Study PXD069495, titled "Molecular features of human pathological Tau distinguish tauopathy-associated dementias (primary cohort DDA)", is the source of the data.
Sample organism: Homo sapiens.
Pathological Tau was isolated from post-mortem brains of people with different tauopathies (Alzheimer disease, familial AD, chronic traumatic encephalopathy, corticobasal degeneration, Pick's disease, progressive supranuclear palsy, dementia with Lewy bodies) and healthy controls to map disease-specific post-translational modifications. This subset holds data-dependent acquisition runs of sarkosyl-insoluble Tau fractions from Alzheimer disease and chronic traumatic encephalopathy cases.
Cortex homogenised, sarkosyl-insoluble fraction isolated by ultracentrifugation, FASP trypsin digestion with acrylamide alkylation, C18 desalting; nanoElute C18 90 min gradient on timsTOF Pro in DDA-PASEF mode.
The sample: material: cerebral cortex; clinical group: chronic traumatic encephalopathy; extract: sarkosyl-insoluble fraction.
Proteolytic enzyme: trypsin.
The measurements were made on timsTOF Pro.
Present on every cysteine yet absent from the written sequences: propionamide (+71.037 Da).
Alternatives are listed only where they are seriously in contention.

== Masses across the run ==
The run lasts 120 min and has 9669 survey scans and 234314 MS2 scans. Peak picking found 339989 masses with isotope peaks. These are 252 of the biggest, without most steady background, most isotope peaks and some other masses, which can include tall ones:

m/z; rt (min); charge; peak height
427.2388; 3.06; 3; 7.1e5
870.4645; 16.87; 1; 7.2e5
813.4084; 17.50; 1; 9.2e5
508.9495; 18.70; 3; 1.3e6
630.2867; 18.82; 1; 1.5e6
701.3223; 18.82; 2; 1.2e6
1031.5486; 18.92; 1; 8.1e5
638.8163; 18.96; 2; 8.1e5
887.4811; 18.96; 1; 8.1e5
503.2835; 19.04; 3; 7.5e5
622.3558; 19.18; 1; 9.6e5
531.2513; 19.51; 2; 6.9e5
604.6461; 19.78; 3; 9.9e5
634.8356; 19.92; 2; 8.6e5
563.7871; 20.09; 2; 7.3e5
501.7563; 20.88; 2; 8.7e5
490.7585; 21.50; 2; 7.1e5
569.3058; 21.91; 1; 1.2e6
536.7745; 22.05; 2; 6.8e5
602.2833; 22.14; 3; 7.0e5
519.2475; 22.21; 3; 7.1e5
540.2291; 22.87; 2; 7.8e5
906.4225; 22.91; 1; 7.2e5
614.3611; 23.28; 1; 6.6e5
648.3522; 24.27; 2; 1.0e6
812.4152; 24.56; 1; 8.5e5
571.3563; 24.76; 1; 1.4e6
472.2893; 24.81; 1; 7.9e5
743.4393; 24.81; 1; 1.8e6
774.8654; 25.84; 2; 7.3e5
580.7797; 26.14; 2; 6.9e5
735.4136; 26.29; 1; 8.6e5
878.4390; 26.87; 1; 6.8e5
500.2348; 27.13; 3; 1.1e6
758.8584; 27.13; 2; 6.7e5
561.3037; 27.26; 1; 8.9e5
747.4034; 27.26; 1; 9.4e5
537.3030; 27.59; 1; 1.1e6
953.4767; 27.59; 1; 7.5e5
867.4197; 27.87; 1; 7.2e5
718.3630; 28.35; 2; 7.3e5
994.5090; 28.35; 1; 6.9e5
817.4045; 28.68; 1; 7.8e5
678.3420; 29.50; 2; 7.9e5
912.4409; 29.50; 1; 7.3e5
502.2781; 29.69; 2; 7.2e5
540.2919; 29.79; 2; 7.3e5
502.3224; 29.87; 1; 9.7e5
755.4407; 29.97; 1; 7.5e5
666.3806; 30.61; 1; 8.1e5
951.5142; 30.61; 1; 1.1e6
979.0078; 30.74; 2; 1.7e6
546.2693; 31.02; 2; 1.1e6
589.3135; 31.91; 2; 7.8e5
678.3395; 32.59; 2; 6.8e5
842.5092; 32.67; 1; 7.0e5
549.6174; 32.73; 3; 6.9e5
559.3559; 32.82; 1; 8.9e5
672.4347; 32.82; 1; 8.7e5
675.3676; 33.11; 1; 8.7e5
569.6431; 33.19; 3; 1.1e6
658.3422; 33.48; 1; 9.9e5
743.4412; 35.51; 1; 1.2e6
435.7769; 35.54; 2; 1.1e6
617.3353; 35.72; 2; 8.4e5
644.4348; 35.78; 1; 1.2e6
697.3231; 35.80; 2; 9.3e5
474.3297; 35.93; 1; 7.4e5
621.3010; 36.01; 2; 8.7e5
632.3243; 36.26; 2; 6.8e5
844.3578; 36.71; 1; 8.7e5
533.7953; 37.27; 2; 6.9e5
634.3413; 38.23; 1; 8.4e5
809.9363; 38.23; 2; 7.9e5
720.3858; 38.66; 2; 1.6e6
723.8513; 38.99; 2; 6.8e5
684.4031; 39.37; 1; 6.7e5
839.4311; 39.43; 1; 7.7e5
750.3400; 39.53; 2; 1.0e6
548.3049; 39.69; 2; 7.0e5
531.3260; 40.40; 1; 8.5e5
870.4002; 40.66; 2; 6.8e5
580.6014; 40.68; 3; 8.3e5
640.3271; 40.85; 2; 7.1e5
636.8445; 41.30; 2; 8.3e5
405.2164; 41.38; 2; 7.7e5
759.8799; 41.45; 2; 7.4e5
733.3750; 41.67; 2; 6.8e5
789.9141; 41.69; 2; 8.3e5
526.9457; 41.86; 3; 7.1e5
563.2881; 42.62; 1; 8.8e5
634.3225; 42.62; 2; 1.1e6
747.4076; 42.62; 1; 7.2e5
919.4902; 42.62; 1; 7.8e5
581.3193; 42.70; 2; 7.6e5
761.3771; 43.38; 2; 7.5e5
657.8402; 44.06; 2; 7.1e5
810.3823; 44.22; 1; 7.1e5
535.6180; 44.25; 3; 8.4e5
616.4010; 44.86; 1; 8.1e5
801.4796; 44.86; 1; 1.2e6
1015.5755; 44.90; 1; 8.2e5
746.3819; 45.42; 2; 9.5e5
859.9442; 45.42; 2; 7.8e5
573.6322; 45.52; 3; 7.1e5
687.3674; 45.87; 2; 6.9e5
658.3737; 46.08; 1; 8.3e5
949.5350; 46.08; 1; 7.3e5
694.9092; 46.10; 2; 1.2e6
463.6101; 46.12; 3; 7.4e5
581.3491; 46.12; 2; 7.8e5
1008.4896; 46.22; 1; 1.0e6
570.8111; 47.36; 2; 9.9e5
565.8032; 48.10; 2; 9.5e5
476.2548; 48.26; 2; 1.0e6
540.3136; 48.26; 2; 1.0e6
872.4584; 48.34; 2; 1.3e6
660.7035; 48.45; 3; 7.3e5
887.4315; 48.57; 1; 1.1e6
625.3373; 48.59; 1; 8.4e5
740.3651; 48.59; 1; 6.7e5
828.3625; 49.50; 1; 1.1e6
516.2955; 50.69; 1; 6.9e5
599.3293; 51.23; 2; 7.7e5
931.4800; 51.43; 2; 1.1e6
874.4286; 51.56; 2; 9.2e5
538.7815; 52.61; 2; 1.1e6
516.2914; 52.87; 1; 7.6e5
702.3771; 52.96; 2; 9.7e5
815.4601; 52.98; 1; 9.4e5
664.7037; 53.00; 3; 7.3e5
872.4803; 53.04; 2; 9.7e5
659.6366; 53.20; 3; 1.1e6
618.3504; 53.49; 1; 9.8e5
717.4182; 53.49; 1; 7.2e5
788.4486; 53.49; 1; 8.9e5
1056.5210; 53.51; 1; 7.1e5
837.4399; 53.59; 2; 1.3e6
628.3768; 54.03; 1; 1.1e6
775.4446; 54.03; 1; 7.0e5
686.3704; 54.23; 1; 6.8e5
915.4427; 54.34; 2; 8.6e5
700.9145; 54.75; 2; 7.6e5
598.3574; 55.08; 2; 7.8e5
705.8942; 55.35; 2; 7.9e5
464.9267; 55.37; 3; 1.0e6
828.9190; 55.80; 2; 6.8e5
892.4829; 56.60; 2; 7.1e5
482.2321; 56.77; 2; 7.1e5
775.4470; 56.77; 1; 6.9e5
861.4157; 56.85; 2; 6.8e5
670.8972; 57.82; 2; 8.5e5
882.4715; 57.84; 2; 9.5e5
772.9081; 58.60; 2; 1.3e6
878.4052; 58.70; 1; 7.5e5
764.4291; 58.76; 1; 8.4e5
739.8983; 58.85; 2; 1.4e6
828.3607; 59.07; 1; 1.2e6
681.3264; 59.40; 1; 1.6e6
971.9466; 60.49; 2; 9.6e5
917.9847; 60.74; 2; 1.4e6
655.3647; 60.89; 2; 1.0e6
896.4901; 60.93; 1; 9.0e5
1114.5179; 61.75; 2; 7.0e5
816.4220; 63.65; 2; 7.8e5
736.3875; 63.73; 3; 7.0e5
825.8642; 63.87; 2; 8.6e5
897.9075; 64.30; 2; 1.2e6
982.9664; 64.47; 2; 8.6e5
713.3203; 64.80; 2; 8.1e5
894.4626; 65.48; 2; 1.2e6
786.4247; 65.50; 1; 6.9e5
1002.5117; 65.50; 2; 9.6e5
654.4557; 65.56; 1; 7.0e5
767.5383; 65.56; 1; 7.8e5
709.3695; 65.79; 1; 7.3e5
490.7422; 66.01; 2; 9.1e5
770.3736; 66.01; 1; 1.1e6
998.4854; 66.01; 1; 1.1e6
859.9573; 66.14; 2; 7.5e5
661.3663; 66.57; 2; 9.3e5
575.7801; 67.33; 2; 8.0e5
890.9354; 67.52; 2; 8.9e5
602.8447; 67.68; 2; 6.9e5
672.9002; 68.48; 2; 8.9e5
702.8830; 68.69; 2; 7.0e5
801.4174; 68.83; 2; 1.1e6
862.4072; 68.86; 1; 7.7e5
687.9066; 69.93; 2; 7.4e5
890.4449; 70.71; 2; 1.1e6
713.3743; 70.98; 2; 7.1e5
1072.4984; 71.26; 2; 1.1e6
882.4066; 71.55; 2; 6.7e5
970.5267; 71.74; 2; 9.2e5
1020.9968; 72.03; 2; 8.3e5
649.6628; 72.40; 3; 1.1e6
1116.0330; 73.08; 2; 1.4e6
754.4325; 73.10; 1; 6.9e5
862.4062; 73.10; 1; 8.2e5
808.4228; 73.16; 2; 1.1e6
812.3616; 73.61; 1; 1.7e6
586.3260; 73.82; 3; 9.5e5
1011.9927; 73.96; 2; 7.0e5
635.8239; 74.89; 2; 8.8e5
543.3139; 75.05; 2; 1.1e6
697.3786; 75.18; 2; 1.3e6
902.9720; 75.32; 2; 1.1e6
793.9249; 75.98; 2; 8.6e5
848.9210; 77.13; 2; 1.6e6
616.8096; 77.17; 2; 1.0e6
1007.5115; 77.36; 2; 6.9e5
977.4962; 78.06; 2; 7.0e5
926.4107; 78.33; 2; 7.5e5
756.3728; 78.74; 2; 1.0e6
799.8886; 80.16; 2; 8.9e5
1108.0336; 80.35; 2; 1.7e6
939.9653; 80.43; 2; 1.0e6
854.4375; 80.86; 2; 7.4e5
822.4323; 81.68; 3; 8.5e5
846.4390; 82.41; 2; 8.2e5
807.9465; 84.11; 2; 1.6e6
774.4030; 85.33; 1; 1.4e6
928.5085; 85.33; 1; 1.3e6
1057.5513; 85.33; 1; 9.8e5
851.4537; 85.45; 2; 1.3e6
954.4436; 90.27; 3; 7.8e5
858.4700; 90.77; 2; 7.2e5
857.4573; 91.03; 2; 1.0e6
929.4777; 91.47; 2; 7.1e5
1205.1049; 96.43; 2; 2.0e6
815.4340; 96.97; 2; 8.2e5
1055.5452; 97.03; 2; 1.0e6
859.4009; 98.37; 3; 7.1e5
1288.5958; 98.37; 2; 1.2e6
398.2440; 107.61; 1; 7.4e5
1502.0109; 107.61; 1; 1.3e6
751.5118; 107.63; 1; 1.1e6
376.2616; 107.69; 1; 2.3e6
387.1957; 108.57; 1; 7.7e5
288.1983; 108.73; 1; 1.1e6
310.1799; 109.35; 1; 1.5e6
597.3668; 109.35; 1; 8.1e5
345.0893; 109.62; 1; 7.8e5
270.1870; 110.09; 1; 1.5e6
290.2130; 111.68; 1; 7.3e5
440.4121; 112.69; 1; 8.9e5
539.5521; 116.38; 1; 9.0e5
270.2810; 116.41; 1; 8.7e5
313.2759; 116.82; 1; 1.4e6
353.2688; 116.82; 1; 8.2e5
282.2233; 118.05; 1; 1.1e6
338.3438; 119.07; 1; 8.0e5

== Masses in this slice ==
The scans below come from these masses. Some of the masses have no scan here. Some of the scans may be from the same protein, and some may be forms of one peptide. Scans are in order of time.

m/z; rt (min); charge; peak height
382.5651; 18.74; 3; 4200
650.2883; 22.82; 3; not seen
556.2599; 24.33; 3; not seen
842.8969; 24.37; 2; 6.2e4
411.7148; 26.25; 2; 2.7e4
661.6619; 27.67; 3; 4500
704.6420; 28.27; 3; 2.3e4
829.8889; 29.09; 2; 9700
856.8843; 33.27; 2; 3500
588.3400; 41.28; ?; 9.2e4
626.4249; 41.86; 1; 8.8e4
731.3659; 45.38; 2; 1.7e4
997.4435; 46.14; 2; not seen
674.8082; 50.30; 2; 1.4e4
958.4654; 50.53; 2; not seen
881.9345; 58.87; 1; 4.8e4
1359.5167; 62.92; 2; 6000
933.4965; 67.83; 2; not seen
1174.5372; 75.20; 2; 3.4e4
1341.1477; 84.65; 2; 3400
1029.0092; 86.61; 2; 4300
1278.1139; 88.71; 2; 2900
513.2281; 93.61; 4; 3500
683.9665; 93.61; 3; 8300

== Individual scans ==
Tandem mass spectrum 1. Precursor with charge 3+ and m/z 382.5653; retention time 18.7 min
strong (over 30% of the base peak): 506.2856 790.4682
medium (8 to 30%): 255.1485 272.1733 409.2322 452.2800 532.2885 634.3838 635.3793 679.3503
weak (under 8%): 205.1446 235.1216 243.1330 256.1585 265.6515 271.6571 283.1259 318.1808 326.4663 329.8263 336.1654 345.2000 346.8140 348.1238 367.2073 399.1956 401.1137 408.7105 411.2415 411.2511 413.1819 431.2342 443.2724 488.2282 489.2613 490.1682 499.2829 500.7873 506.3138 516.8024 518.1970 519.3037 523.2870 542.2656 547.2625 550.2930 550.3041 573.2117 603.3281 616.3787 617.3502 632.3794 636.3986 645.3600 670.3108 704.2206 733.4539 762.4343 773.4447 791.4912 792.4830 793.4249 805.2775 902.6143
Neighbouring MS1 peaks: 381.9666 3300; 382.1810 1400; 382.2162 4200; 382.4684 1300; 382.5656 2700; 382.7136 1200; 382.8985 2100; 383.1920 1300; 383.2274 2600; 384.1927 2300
Leading candidate: LELGVKPHPR
Posterior probability: 0.99
What each peak is: 235.1216 = int PH, 243.1330 = b2, 255.1485 = y2-NH3, 272.1733 = y2, 409.2322 = y3, 452.2800 = y8^2, 489.2613 = y4-NH3, 506.2856 = y4, 516.8024 = y9^2, 617.3502 = y5-NH3, 634.3838 = y5, 733.4539 = y6, 773.4447 = y7-NH3, 790.4682 = y7

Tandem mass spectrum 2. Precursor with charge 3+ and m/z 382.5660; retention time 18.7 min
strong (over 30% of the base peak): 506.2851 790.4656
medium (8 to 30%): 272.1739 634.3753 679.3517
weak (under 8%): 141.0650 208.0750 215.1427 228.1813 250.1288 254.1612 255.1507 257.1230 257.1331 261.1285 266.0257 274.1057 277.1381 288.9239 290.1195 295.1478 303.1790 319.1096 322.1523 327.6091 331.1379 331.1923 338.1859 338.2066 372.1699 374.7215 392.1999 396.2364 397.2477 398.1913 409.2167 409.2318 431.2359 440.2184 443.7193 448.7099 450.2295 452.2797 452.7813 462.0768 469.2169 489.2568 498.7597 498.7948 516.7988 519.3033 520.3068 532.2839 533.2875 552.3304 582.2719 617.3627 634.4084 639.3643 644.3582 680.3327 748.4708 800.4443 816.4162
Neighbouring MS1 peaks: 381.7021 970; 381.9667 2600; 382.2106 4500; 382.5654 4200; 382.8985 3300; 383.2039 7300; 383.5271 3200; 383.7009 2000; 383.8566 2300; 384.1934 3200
The same precursor as scan 1 and at about the same time. Recurring here: scan 1's y2, y3, y4, y5, y7, y8^2 and y9^2.
Leading candidate: LELGVKPHPR
Posterior probability: 0.99
What each peak is: 215.1427 = a2, 254.1612 = y2-H2O, 272.1739 = y2, 338.2066 = b3-H2O, 392.1999 = y3-NH3, 409.2318 = y3, 452.2797 = y8^2, 489.2568 = y4-NH3, 506.2851 = y4, 516.7988 = y9^2, 617.3627 = y5-NH3, 634.3753 = y5, 790.4656 = y7

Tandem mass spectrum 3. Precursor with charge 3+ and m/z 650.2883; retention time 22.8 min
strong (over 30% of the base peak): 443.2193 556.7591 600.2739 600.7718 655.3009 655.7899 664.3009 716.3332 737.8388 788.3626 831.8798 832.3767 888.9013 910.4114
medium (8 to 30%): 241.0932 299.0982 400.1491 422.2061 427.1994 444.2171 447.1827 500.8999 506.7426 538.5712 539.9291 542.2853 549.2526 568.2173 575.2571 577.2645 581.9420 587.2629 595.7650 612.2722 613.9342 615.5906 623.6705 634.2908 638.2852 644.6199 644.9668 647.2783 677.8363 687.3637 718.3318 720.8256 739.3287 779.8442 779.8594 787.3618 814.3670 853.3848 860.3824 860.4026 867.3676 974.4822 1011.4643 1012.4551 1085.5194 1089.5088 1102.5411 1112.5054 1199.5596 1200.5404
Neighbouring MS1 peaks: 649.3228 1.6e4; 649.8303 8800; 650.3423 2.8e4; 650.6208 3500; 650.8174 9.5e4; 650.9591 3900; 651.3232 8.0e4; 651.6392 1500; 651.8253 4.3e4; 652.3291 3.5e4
Leading candidate: GDGGSTFQSTTGHCVHMR
Posterior probability: 0.99
What each peak is: 427.1994 = y6^2, 443.2193 = y3, 542.2853 = y4, 556.7591 = y9^2, 600.2739 = y10^2, 600.7718 = y10^2 13C, 644.6199 = p-NH3^3, 655.3009 = y11-H2O^2, 655.7899 = y11-NH3^2, 664.3009 = y11^2, 716.3332 = y5, 737.8388 = y12^2, 779.8442 = y13-NH3^2, 788.3626 = y13^2, 831.8798 = y14^2, 832.3767 = y14^2 13C, 853.3848 = y6, 860.3824 = y15^2, 888.9013 = y16^2, 910.4114 = y7, 1011.4643 = y8, 1112.5054 = y9, 1199.5596 = y10

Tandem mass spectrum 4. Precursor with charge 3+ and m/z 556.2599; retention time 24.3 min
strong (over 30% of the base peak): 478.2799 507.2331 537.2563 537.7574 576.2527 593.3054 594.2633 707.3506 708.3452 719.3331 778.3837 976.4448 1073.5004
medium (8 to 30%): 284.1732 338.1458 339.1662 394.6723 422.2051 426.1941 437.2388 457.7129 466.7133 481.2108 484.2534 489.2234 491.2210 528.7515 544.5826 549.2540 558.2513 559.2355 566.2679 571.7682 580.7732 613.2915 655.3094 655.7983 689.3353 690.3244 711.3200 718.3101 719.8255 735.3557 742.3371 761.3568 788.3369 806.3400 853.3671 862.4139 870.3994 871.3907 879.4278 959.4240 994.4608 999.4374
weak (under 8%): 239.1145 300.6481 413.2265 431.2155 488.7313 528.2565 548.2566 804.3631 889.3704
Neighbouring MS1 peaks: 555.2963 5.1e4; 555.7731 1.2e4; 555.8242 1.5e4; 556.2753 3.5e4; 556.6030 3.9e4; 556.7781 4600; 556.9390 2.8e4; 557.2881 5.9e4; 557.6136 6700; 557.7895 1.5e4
Leading candidate: HTGPNSPD(-18.01)TANDGFVR
Posterior probability: 0.65
Not ruled out: HTGPNSPDT(-18.01)ANDGFVR - 0.20
Localization is not certain.
What each peak is for the first candidate: 239.1145 = b2, 394.6723 = b8^2, 431.2155 = y8-H2O^2, 478.2799 = y4, 488.7313 = y9^2, 489.2234 = b5-H2O, 507.2331 = b5, 528.2565 = y10-H2O^2, 537.2563 = y10^2, 537.7574 = y10^2 13C, 566.2679 = a6, 571.7682 = y11-H2O^2, 576.2527 = b6-H2O, 580.7732 = y11^2, 593.3054 = y5, 594.2633 = b6, 689.3353 = y6-H2O, 690.3244 = y6-NH3, 707.3506 = y6, 761.3568 = y7-NH3, 778.3837 = y7, 788.3369 = b8, 862.4139 = y8-NH3, 879.4278 = y8, 889.3704 = b9, 959.4240 = y9-NH3, 976.4448 = y9, 1073.5004 = y10

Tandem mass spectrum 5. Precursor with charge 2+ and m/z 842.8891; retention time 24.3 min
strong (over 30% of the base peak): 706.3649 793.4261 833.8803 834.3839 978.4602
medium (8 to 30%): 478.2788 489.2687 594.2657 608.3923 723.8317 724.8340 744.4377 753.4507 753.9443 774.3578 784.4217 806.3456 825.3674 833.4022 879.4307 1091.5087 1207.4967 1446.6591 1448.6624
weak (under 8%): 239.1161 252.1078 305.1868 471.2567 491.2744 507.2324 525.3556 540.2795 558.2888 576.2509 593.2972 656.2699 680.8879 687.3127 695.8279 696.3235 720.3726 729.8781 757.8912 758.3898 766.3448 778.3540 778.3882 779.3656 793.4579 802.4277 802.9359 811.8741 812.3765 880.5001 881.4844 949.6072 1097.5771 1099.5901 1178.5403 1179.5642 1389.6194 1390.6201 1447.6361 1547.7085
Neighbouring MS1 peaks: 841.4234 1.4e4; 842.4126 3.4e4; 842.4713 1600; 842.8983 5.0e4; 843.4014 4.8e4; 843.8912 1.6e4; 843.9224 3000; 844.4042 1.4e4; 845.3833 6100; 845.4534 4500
Leading candidate: HTGPNSPDTANDGFVR
Posterior probability: 0.99
What each peak is: 239.1161 = b2, 478.2788 = y4, 507.2324 = b5, 576.2509 = b6-H2O, 593.2972 = y5, 594.2657 = b6, 723.8317 = y14^2, 774.3578 = y15^2, 778.3882 = y7, 806.3456 = b8, 833.8803 = p-H2O^2, 834.3839 = p-NH3^2, 879.4307 = y8, 1091.5087 = y10, 1178.5403 = y11, 1207.4967 = b12, 1389.6194 = y13, 1390.6201 = y13 13C, 1446.6591 = y14, 1547.7085 = y15

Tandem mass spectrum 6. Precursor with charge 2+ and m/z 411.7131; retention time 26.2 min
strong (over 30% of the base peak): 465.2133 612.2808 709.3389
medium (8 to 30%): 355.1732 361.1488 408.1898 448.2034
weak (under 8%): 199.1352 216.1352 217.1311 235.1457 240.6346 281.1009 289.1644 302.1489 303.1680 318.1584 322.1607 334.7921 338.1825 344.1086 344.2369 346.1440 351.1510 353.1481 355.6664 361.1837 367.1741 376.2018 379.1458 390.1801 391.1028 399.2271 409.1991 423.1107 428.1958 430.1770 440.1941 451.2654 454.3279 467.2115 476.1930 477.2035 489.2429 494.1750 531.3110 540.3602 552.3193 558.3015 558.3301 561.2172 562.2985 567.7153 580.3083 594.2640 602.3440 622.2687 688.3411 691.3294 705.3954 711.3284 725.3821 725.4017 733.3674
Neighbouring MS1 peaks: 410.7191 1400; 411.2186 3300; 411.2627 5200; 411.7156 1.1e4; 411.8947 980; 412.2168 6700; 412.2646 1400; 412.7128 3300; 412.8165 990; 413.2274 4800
Leading candidate: LPFGCSK
Posterior probability: 0.98
What each peak is: 216.1352 = y2-H2O, 302.1489 = int PFG, 355.1732 = y6^2, 379.1458 = int FGC, 390.1801 = y3-H2O, 408.1898 = y3, 465.2133 = y4, 594.2640 = y5-H2O, 612.2808 = y5, 691.3294 = y6-H2O, 709.3389 = y6

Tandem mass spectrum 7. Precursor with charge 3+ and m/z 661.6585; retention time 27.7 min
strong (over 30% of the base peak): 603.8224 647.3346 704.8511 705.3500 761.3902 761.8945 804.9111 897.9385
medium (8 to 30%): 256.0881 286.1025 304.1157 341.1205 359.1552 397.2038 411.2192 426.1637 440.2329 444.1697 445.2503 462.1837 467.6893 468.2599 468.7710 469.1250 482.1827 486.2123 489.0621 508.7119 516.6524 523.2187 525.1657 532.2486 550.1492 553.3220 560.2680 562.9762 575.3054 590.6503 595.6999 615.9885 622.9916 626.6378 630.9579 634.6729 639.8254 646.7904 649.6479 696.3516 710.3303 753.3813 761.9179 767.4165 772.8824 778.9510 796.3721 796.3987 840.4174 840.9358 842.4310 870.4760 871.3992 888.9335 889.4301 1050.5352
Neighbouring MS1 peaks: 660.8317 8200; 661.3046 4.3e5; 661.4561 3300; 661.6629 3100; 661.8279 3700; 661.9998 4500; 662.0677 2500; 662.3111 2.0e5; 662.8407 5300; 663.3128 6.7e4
Leading candidate: STDASLDSGVDVHEARPAR
Posterior probability: 0.99
What each peak is: 286.1025 = b3-H2O, 304.1157 = b3, 359.1552 = int DSGV, 444.1697 = b5-H2O, 462.1837 = b5, 468.2599 = y8^2, 553.3220 = y5-NH3, 575.3054 = y10^2, 603.8224 = y11^2, 647.3346 = y12^2, 704.8511 = y13^2, 705.3500 = y13^2 13C, 761.3902 = y14^2, 761.8945 = y14^2 13C, 796.3987 = y15-NH3^2, 804.9111 = y15^2, 840.4174 = y16^2, 888.9335 = y17-H2O^2, 889.4301 = y17-NH3^2, 897.9385 = y17^2, 1050.5352 = y9

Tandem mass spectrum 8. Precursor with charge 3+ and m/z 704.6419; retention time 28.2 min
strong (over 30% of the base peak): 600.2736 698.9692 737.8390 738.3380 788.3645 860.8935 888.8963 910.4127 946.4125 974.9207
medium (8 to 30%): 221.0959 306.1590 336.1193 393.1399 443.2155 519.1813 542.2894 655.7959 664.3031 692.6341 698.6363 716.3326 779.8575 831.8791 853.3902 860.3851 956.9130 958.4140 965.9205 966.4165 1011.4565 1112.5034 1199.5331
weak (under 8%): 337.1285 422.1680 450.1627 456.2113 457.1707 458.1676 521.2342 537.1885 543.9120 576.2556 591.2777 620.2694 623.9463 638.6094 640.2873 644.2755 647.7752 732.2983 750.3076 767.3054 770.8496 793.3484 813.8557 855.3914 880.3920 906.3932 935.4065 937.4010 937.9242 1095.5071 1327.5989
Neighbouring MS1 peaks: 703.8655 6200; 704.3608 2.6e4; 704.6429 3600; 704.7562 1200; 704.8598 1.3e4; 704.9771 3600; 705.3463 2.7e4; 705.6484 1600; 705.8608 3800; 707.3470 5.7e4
Against scan 3, the neutral mass is about 163.06 Da heavier. Shared peaks include scan 3's y10, y10^2, y11^2, y12^2, y13^2, y14^2, y15^2 and y16^2.
Leading candidate: YGDGGSTFQSTTGHCVHMR
Posterior probability: 0.99
What each peak is: 221.0959 = b2, 306.1590 = y2, 336.1193 = b3, 393.1399 = b4, 422.1680 = a5, 443.2155 = y3, 450.1627 = b5, 519.1813 = b6-H2O, 537.1885 = b6, 542.2894 = y4, 591.2777 = y10-H2O^2, 600.2736 = y10^2, 655.7959 = y11-NH3^2, 664.3031 = y11^2, 698.6363 = p-H2O^3, 698.9692 = p-NH3^3, 716.3326 = y5, 737.8390 = y12^2, 738.3380 = y12^2 13C, 767.3054 = b8-H2O, 779.8575 = y13-NH3^2, 788.3645 = y13^2, 831.8791 = y14^2, 853.3902 = y6, 860.3851 = y15^2, 860.8935 = y15^2 13C, 880.3920 = y16-NH3^2, 888.8963 = y16^2, 910.4127 = y7, 937.4010 = y17-H2O^2, 946.4125 = y17^2, 965.9205 = y18-H2O^2, 966.4165 = y18-NH3^2, 974.9207 = y18^2, 1011.4565 = y8, 1112.5034 = y9, 1199.5331 = y10, 1327.5989 = y11

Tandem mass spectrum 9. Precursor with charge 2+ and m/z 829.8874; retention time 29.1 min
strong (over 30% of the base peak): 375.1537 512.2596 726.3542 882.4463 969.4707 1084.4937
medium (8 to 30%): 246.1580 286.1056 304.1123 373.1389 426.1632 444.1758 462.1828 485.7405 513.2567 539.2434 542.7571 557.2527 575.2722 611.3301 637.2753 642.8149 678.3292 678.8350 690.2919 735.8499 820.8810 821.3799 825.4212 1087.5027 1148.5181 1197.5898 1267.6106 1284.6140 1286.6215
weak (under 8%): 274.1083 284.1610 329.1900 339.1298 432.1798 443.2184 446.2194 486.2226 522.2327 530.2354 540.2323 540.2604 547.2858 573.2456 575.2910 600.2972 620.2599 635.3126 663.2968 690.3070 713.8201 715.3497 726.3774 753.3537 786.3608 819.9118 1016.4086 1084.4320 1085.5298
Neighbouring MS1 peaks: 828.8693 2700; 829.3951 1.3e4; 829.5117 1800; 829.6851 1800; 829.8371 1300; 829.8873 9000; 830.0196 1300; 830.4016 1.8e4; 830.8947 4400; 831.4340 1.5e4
Compared with scan 7, the neutral mass is about 324.19 Da lighter. The peaks in common include that scan's b3 and b5. Shifted by that mass, divided by the ion's charge: that scan's y9 to 726.3542 (y6 here), y13^2 to 542.7571 (y10^2 here), y15^2 to 642.8149 (y12^2 here), y16^2 to 678.3292 (y13^2 here), y17^2 to 735.8499 (y14^2 here).
Leading candidate: STDASLDSGVDVHEAR
Posterior probability: 0.99
What each peak is: 246.1580 = y2, 286.1056 = b3-H2O, 304.1123 = b3, 375.1537 = b4, 444.1758 = b5-H2O, 462.1828 = b5, 512.2596 = y4, 542.7571 = y10^2, 557.2527 = b6-H2O, 575.2722 = b6, 611.3301 = y5, 642.8149 = y12^2, 678.3292 = y13^2, 690.2919 = b7, 726.3542 = y6, 735.8499 = y14^2, 786.3608 = y15^2, 820.8810 = p-H2O^2, 821.3799 = p-NH3^2, 825.4212 = y7, 882.4463 = y8, 969.4707 = y9, 1084.4937 = y10, 1197.5898 = y11, 1267.6106 = y12-NH3, 1284.6140 = y12

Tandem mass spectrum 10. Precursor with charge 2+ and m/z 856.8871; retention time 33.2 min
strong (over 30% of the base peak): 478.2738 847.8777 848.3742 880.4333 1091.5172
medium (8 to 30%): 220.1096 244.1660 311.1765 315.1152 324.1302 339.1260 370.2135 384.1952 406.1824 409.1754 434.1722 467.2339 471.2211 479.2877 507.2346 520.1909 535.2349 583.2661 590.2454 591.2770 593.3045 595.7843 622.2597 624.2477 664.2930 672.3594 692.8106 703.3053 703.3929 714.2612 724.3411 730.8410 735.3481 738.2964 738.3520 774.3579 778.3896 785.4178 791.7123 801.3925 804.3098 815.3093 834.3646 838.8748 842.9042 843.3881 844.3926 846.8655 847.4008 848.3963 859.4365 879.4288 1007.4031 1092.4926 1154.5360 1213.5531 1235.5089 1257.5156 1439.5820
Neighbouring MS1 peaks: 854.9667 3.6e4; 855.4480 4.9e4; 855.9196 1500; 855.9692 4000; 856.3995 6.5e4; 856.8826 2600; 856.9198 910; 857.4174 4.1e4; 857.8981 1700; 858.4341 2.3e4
Against scan 5, this peptide measures about 28.00 Da heavier. Recurring here: that scan's y4, y5, y7, y8, y10 and y15^2. Moved by the same mass: scan 5's b5 to 535.2349, b6 to 622.2597, b12 to 1235.5089.
Leading candidate: (+27.99)-HTGPNSPDTANDGFVR
Posterior probability: 0.70
Not ruled out: HT(+27.99)GPNSPDTANDGFVR - 0.05; HTGPNS(+27.99)PDTANDGFVR - 0.05; something else - 0.20
Localization is not certain.
What each peak is for the first candidate: 324.1302 = b3, 478.2738 = y4, 507.2346 = a5, 535.2349 = b5, 593.3045 = y5, 622.2597 = b6, 774.3579 = y15^2, 778.3896 = y7, 847.8777 = p-H2O^2, 848.3742 = p-NH3^2, 879.4288 = y8, 1091.5172 = y10, 1235.5089 = b12, 1439.5820 = b14

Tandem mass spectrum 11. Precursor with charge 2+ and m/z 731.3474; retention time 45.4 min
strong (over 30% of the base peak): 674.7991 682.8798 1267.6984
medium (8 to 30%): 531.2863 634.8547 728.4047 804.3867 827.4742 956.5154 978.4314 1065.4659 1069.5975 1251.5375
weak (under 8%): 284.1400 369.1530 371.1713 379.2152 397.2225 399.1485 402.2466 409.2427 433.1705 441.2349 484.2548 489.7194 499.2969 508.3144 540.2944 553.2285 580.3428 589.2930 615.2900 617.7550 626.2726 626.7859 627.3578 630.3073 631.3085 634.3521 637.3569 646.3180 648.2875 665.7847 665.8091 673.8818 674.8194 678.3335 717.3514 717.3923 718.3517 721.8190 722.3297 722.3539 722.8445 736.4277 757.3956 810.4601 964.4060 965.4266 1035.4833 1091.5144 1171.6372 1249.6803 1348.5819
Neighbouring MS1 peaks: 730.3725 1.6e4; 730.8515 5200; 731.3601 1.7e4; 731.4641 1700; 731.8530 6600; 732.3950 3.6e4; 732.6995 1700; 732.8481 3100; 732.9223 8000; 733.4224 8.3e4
Leading candidate: LPWSCSADEVQR
Posterior probability: 0.99
What each peak is: 371.1713 = int PWS, 379.2152 = b3-H2O, 397.2225 = b3, 402.2466 = y3, 484.2548 = b4, 489.7194 = y8^2, 531.2863 = y4, 617.7550 = y10-NH3^2, 626.2726 = y10^2, 646.3180 = y5, 665.7847 = y11-H2O^2, 674.7991 = y11^2, 717.3514 = y6, 722.3297 = p-H2O^2, 804.3867 = y7, 978.4314 = y8, 1065.4659 = y9, 1251.5375 = y10, 1348.5819 = y11

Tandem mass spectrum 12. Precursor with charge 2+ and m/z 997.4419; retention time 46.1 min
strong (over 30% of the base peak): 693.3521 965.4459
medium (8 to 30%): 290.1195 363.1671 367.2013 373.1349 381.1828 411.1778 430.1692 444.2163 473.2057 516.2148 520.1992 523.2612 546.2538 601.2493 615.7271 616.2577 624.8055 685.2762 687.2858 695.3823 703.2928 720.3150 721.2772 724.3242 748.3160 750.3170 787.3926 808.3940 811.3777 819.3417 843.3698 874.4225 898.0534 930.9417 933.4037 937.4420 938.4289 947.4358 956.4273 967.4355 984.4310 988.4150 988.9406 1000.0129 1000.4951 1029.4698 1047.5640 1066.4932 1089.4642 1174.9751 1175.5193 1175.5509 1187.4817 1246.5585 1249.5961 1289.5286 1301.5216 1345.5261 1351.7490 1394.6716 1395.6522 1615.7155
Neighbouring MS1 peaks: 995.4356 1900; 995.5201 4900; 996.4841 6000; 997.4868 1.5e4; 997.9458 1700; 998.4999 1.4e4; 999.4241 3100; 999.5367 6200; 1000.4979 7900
Leading candidate: GEADVEFATHEDAVAAM(+15.99)SK
Posterior probability: 0.99
What each peak is: 290.1195 = int AAM(+15.99), 363.1671 = y3-H2O, 373.1349 = b4, 381.1828 = y3, 523.2612 = y5, 601.2493 = b6, 693.3521 = y7, 748.3160 = b7, 808.3940 = y8, 811.3777 = y15^2, 819.3417 = b8, 937.4420 = y9, 965.4459 = p-CH4SO^2, 988.9406 = p-NH3^2, 1175.5509 = y11, 1246.5585 = y12, 1301.5216 = b12

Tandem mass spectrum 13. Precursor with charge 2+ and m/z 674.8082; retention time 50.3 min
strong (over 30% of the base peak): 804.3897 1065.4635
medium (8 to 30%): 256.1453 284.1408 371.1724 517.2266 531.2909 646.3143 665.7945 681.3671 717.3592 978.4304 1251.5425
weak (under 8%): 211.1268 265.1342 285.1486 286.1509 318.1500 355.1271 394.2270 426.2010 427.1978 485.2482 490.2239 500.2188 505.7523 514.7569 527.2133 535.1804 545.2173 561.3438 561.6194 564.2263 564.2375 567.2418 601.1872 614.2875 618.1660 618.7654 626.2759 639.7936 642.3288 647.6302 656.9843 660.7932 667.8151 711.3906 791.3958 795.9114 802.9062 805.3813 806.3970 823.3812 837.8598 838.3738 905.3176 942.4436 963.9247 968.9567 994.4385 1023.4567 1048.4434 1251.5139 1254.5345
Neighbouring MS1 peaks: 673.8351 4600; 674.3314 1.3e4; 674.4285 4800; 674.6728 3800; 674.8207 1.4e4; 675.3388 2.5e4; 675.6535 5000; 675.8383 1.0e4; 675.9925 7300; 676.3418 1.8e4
Against scan 11, this peptide measures about 113.08 Da lighter. Recurring here: scan 11's y4, y5, y6, y7, y8, y9, y10 and y10^2. Moved by the same mass: scan 11's b3 to 284.1408 (b2 here), b4 to 371.1724 (b3 here).
Leading candidate: PWSCSADEVQR
Posterior probability: 0.99
What each peak is: 256.1453 = a2, 284.1408 = b2, 286.1509 = y2-NH3, 371.1724 = b3, 517.2266 = a4, 527.2133 = b4-H2O, 531.2909 = y4, 545.2173 = b4, 626.2759 = y10^2, 646.3143 = y5, 665.7945 = p-H2O^2, 717.3592 = y6, 804.3897 = y7, 978.4304 = y8, 1048.4434 = y9-NH3, 1065.4635 = y9, 1251.5425 = y10

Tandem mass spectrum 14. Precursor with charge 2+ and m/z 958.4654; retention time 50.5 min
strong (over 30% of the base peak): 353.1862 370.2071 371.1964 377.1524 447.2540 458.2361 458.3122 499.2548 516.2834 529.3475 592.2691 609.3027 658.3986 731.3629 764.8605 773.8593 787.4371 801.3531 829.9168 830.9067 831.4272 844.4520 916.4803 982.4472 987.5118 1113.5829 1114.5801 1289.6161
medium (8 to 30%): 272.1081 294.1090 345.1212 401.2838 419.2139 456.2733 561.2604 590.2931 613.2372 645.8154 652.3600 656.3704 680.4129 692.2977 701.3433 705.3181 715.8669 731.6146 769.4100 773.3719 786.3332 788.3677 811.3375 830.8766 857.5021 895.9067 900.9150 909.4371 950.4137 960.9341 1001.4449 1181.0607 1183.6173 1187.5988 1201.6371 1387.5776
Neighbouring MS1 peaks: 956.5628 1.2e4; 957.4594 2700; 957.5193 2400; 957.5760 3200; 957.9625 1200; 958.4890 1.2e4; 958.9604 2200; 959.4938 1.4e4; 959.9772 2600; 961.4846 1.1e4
Leading candidate: EQLQQCQAEEEAGLLR
Posterior probability: 0.99
What each peak is: 353.1862 = b3-H2O, 370.2071 = int QLQ, 371.1964 = b3, 401.2838 = y3, 458.3122 = y4, 499.2548 = b4, 529.3475 = y5, 609.3027 = b5-H2O, 658.3986 = y6, 764.8605 = y13-NH3^2, 769.4100 = y7-H2O, 773.3719 = y13^2, 787.4371 = y7, 801.3531 = b6, 829.9168 = y14^2, 916.4803 = y8, 982.4472 = b8-H2O, 987.5118 = y9, 1289.6161 = y11, 1387.5776 = b11

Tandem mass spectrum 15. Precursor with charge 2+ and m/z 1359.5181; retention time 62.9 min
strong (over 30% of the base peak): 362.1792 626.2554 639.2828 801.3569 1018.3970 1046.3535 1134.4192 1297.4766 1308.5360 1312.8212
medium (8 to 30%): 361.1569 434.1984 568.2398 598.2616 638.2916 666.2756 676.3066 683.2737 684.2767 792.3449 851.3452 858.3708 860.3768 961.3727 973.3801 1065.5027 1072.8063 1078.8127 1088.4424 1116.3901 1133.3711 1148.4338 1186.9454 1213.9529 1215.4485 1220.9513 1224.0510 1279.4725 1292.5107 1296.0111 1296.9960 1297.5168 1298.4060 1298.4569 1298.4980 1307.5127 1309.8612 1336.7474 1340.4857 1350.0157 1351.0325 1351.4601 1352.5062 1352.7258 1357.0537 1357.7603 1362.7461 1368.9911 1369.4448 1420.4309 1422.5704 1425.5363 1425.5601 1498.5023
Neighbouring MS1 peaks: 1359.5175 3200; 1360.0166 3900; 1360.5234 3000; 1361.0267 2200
Leading candidate: GAYGGGYGGYDDYNGYN(+0.98)DGYGFGSDR
Posterior probability: 0.50
Not ruled out: GAYGGGYGGYDDYN(+0.98)GYNDGYGFGSDR - 0.35; something else - 0.15
Localization is not certain.
What each peak is for the first candidate: 434.1984 = y4, 598.2616 = a7, 626.2554 = b7, 638.2916 = y6, 683.2737 = b8, 801.3569 = y7, 858.3708 = y8, 1018.3970 = b11, 1088.4424 = y10, 1148.4338 = y21-NH3^2, 1213.9529 = y23^2, 1308.5360 = y12, 1422.5704 = y13

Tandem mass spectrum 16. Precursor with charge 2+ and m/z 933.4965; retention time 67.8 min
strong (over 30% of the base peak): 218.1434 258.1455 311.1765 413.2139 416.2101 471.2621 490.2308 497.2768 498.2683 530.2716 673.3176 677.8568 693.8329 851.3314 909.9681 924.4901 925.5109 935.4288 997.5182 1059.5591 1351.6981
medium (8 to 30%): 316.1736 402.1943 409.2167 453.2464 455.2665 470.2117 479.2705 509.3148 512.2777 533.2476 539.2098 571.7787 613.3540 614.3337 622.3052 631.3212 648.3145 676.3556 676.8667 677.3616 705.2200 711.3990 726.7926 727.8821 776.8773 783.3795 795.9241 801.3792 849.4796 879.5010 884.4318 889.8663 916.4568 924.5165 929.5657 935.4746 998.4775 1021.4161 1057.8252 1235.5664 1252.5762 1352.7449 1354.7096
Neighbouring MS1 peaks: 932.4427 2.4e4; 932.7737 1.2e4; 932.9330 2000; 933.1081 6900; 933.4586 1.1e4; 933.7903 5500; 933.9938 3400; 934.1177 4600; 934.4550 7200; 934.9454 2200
Leading candidate: VGTVGTPVGTITLSCAYR
Posterior probability: 0.90
What each peak is: 258.1455 = b3, 409.2167 = y3, 497.2768 = b6-H2O, 676.3556 = y12^2, 711.3990 = b8, 783.3795 = y6, 795.9241 = y15-H2O^2, 884.4318 = y7, 924.4901 = p-H2O^2, 997.5182 = y8, 1351.6981 = y12

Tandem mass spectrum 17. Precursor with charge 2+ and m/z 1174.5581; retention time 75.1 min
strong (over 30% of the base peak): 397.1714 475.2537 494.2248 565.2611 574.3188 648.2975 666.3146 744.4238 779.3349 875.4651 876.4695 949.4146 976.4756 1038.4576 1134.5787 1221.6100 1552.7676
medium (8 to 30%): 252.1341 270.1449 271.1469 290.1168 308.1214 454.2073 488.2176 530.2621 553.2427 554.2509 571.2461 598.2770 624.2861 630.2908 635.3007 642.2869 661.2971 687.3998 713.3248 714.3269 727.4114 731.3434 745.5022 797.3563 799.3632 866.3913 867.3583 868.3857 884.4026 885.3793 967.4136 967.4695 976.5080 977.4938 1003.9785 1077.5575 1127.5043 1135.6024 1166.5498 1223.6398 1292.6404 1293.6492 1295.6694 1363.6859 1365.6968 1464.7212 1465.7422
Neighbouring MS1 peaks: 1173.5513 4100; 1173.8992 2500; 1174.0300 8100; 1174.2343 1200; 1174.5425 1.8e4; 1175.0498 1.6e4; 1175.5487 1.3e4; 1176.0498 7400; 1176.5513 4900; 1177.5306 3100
Leading candidate: no peptide assigned

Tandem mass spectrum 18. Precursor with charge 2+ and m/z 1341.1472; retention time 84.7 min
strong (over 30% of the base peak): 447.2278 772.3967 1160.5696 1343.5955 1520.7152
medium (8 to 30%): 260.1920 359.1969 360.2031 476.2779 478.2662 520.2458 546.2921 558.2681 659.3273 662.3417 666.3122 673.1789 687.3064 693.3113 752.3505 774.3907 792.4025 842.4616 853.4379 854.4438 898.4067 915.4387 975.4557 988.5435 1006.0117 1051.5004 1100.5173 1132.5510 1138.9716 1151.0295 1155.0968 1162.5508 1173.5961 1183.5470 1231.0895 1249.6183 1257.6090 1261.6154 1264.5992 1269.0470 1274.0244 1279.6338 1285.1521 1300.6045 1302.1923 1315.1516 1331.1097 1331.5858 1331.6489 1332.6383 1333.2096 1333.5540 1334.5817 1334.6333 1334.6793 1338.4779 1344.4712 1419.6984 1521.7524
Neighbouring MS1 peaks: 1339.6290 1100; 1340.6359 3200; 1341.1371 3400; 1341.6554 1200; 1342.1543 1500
Leading candidate: NLLEN(+0.98)SGWITQYTPYQPEVSQGR
Posterior probability: 0.50
Not ruled out: N(+0.98)LLENSGWITQYTPYQPEVSQGR - 0.30; something else - 0.20
Localization is not certain.
What each peak is for the first candidate: 360.2031 = y3, 447.2278 = y4, 546.2921 = y5, 772.3967 = y7, 898.4067 = b8-NH3, 915.4387 = b8, 1160.5696 = y10, 1257.6090 = b11, 1261.6154 = y11, 1332.6383 = p-NH3^2

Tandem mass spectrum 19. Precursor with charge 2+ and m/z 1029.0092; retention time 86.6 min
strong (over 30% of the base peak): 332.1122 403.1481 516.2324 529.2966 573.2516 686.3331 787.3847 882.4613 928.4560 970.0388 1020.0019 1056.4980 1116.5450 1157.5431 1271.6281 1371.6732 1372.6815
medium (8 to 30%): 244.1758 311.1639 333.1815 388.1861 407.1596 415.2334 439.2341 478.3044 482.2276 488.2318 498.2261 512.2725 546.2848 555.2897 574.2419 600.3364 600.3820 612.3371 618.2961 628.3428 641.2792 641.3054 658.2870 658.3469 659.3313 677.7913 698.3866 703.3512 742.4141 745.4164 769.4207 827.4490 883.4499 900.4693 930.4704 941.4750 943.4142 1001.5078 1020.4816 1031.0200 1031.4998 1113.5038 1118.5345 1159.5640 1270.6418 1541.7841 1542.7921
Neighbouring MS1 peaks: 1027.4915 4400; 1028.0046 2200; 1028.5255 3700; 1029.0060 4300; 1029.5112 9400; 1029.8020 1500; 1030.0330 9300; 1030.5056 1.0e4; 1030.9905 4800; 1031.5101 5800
Leading candidate: SEDALGLTITDN(+0.98)GAGYAFIK
Posterior probability: 0.90
What each peak is: 332.1122 = b3, 403.1481 = b4, 478.3044 = y4, 488.2318 = a5, 498.2261 = b5-H2O, 516.2324 = b5, 573.2516 = b6, 686.3331 = b7, 698.3866 = y6, 769.4207 = y7, 787.3847 = b8, 882.4613 = b9-H2O, 900.4693 = b9, 941.4750 = y9, 1001.5078 = b10, 1020.0019 = p-H2O^2, 1020.4816 = p-NH3^2, 1056.4980 = y10, 1116.5450 = b11, 1157.5431 = y11, 1270.6418 = y12, 1371.6732 = y13, 1541.7841 = y15, 1542.7921 = y15 13C

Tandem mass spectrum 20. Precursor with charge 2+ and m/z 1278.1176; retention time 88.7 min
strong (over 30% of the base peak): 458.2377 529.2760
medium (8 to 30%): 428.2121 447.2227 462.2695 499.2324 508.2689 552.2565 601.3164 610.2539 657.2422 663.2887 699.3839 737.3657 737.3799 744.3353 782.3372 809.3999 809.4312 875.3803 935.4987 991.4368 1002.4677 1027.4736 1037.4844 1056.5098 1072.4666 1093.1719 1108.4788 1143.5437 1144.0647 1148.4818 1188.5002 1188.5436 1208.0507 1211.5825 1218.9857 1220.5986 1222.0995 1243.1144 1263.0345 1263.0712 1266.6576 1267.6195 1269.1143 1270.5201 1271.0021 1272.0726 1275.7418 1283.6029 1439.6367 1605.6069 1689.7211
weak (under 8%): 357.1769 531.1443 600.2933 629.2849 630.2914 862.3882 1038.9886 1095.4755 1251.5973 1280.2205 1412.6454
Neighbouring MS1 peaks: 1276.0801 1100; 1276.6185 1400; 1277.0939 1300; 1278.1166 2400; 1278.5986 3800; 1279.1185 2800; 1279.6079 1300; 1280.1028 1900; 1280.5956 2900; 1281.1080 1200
Leading candidate: TGLCSPEDNSLTPLLDEVAAPEGR
Posterior probability: 0.90
What each peak is: 458.2377 = y4, 529.2760 = y5, 630.2914 = b6, 699.3839 = y7, 1188.5002 = b11, 1266.6576 = y12, 1269.1143 = p-H2O^2

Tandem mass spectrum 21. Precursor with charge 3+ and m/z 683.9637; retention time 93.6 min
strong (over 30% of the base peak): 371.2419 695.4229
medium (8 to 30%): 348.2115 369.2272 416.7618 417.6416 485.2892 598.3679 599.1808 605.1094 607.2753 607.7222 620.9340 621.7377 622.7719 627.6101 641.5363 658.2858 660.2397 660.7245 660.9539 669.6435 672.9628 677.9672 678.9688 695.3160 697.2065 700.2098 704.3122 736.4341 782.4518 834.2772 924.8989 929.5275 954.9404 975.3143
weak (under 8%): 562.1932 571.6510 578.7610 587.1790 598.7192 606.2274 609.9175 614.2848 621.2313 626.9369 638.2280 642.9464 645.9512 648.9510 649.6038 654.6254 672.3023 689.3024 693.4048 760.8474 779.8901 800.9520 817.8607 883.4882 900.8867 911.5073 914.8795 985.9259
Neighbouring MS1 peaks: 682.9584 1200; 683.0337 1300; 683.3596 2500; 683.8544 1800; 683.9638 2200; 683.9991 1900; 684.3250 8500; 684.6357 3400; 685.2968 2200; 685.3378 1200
Leading candidate: ATENDIYNFFSPLNPVR + an iron(III) ion in place of three protons (+52.911 Da) (site open)
Posterior probability: 0.90
What each peak is: 348.2115 = y6^2, 371.2419 = y3, 485.2892 = y4, 598.3679 = y5, 677.9672 = p-H2O^3, 695.4229 = y6, 697.2065 = b6, 782.4518 = y7, 817.8607 = y13^2, 911.5073 = y8-H2O, 929.5275 = y8

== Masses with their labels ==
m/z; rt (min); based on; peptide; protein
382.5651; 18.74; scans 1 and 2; LELGVKPHPR; FAM171A2
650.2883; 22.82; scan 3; GDGGSTFQSTTGHCVHMR; HNRNPH1
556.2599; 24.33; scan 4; HTGPNSPD(-18.01)TANDGFVR (site uncertain); HNRNPH1 (or a close relative)
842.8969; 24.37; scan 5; HTGPNSPDTANDGFVR; HNRNPH1 (or a close relative)
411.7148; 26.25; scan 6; LPFGCSK; HNRNPH1 (or a close relative)
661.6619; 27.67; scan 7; STDASLDSGVDVHEARPAR; FAM171A2
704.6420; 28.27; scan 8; YGDGGSTFQSTTGHCVHMR; HNRNPH1
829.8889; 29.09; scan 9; STDASLDSGVDVHEAR; FAM171A2
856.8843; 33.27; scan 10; (+27.99)-HTGPNSPDTANDGFVR (site uncertain); HNRNPH1 (or a close relative)
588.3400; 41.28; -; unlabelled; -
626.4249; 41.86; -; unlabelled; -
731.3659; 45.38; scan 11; LPWSCSADEVQR; HNRNPH1
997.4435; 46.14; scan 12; GEADVEFATHEDAVAAM(+15.99)SK; HNRNPH1
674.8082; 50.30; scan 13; PWSCSADEVQR; HNRNPH1
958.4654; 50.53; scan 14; EQLQQCQAEEEAGLLR; TAOK2 (or a close relative)
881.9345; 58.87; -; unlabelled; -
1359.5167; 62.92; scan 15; GAYGGGYGGYDDYNGYN(+0.98)DGYGFGSDR (site uncertain); HNRNPH1
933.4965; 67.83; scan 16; VGTVGTPVGTITLSCAYR; ATG13
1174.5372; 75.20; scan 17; unlabelled; -
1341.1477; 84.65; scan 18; NLLEN(+0.98)SGWITQYTPYQPEVSQGR (site uncertain); GLDC
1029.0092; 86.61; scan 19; SEDALGLTITDN(+0.98)GAGYAFIK; GIPC1
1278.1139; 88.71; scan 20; TGLCSPEDNSLTPLLDEVAAPEGR; FAM171A2
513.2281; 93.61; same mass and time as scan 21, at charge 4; ATENDIYNFFSPLNPVR plus an iron(III) ion in place of three protons (+52.911 Da), site not determined; HNRNPH1 (or a close relative)
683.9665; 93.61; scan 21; ATENDIYNFFSPLNPVR, carrying an iron(III) ion in place of three protons (+52.911 Da) at an undetermined site; HNRNPH1 (or a close relative)

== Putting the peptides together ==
- Scans 1, 2, 7, 9 and 20: 4 peptides of Protein FAM171A2 (FAM171A2, A8MVW0). These scans cover residues 643-652, 681-699 and 739-762 of its 826 residues.
- Scans 3, 4, 5, 6, 8, 10, 11, 12, 13, 15 and 21: 9 peptides of Heterogeneous nuclear ribonucleoprotein H (HNRNPH1, P31943). These scans cover residues 18-29, 99-114, 118-124, 234-259, 276-294, 300-316 and 329-347 of its 449 residues. 3 of the peptides could also come from a close relative.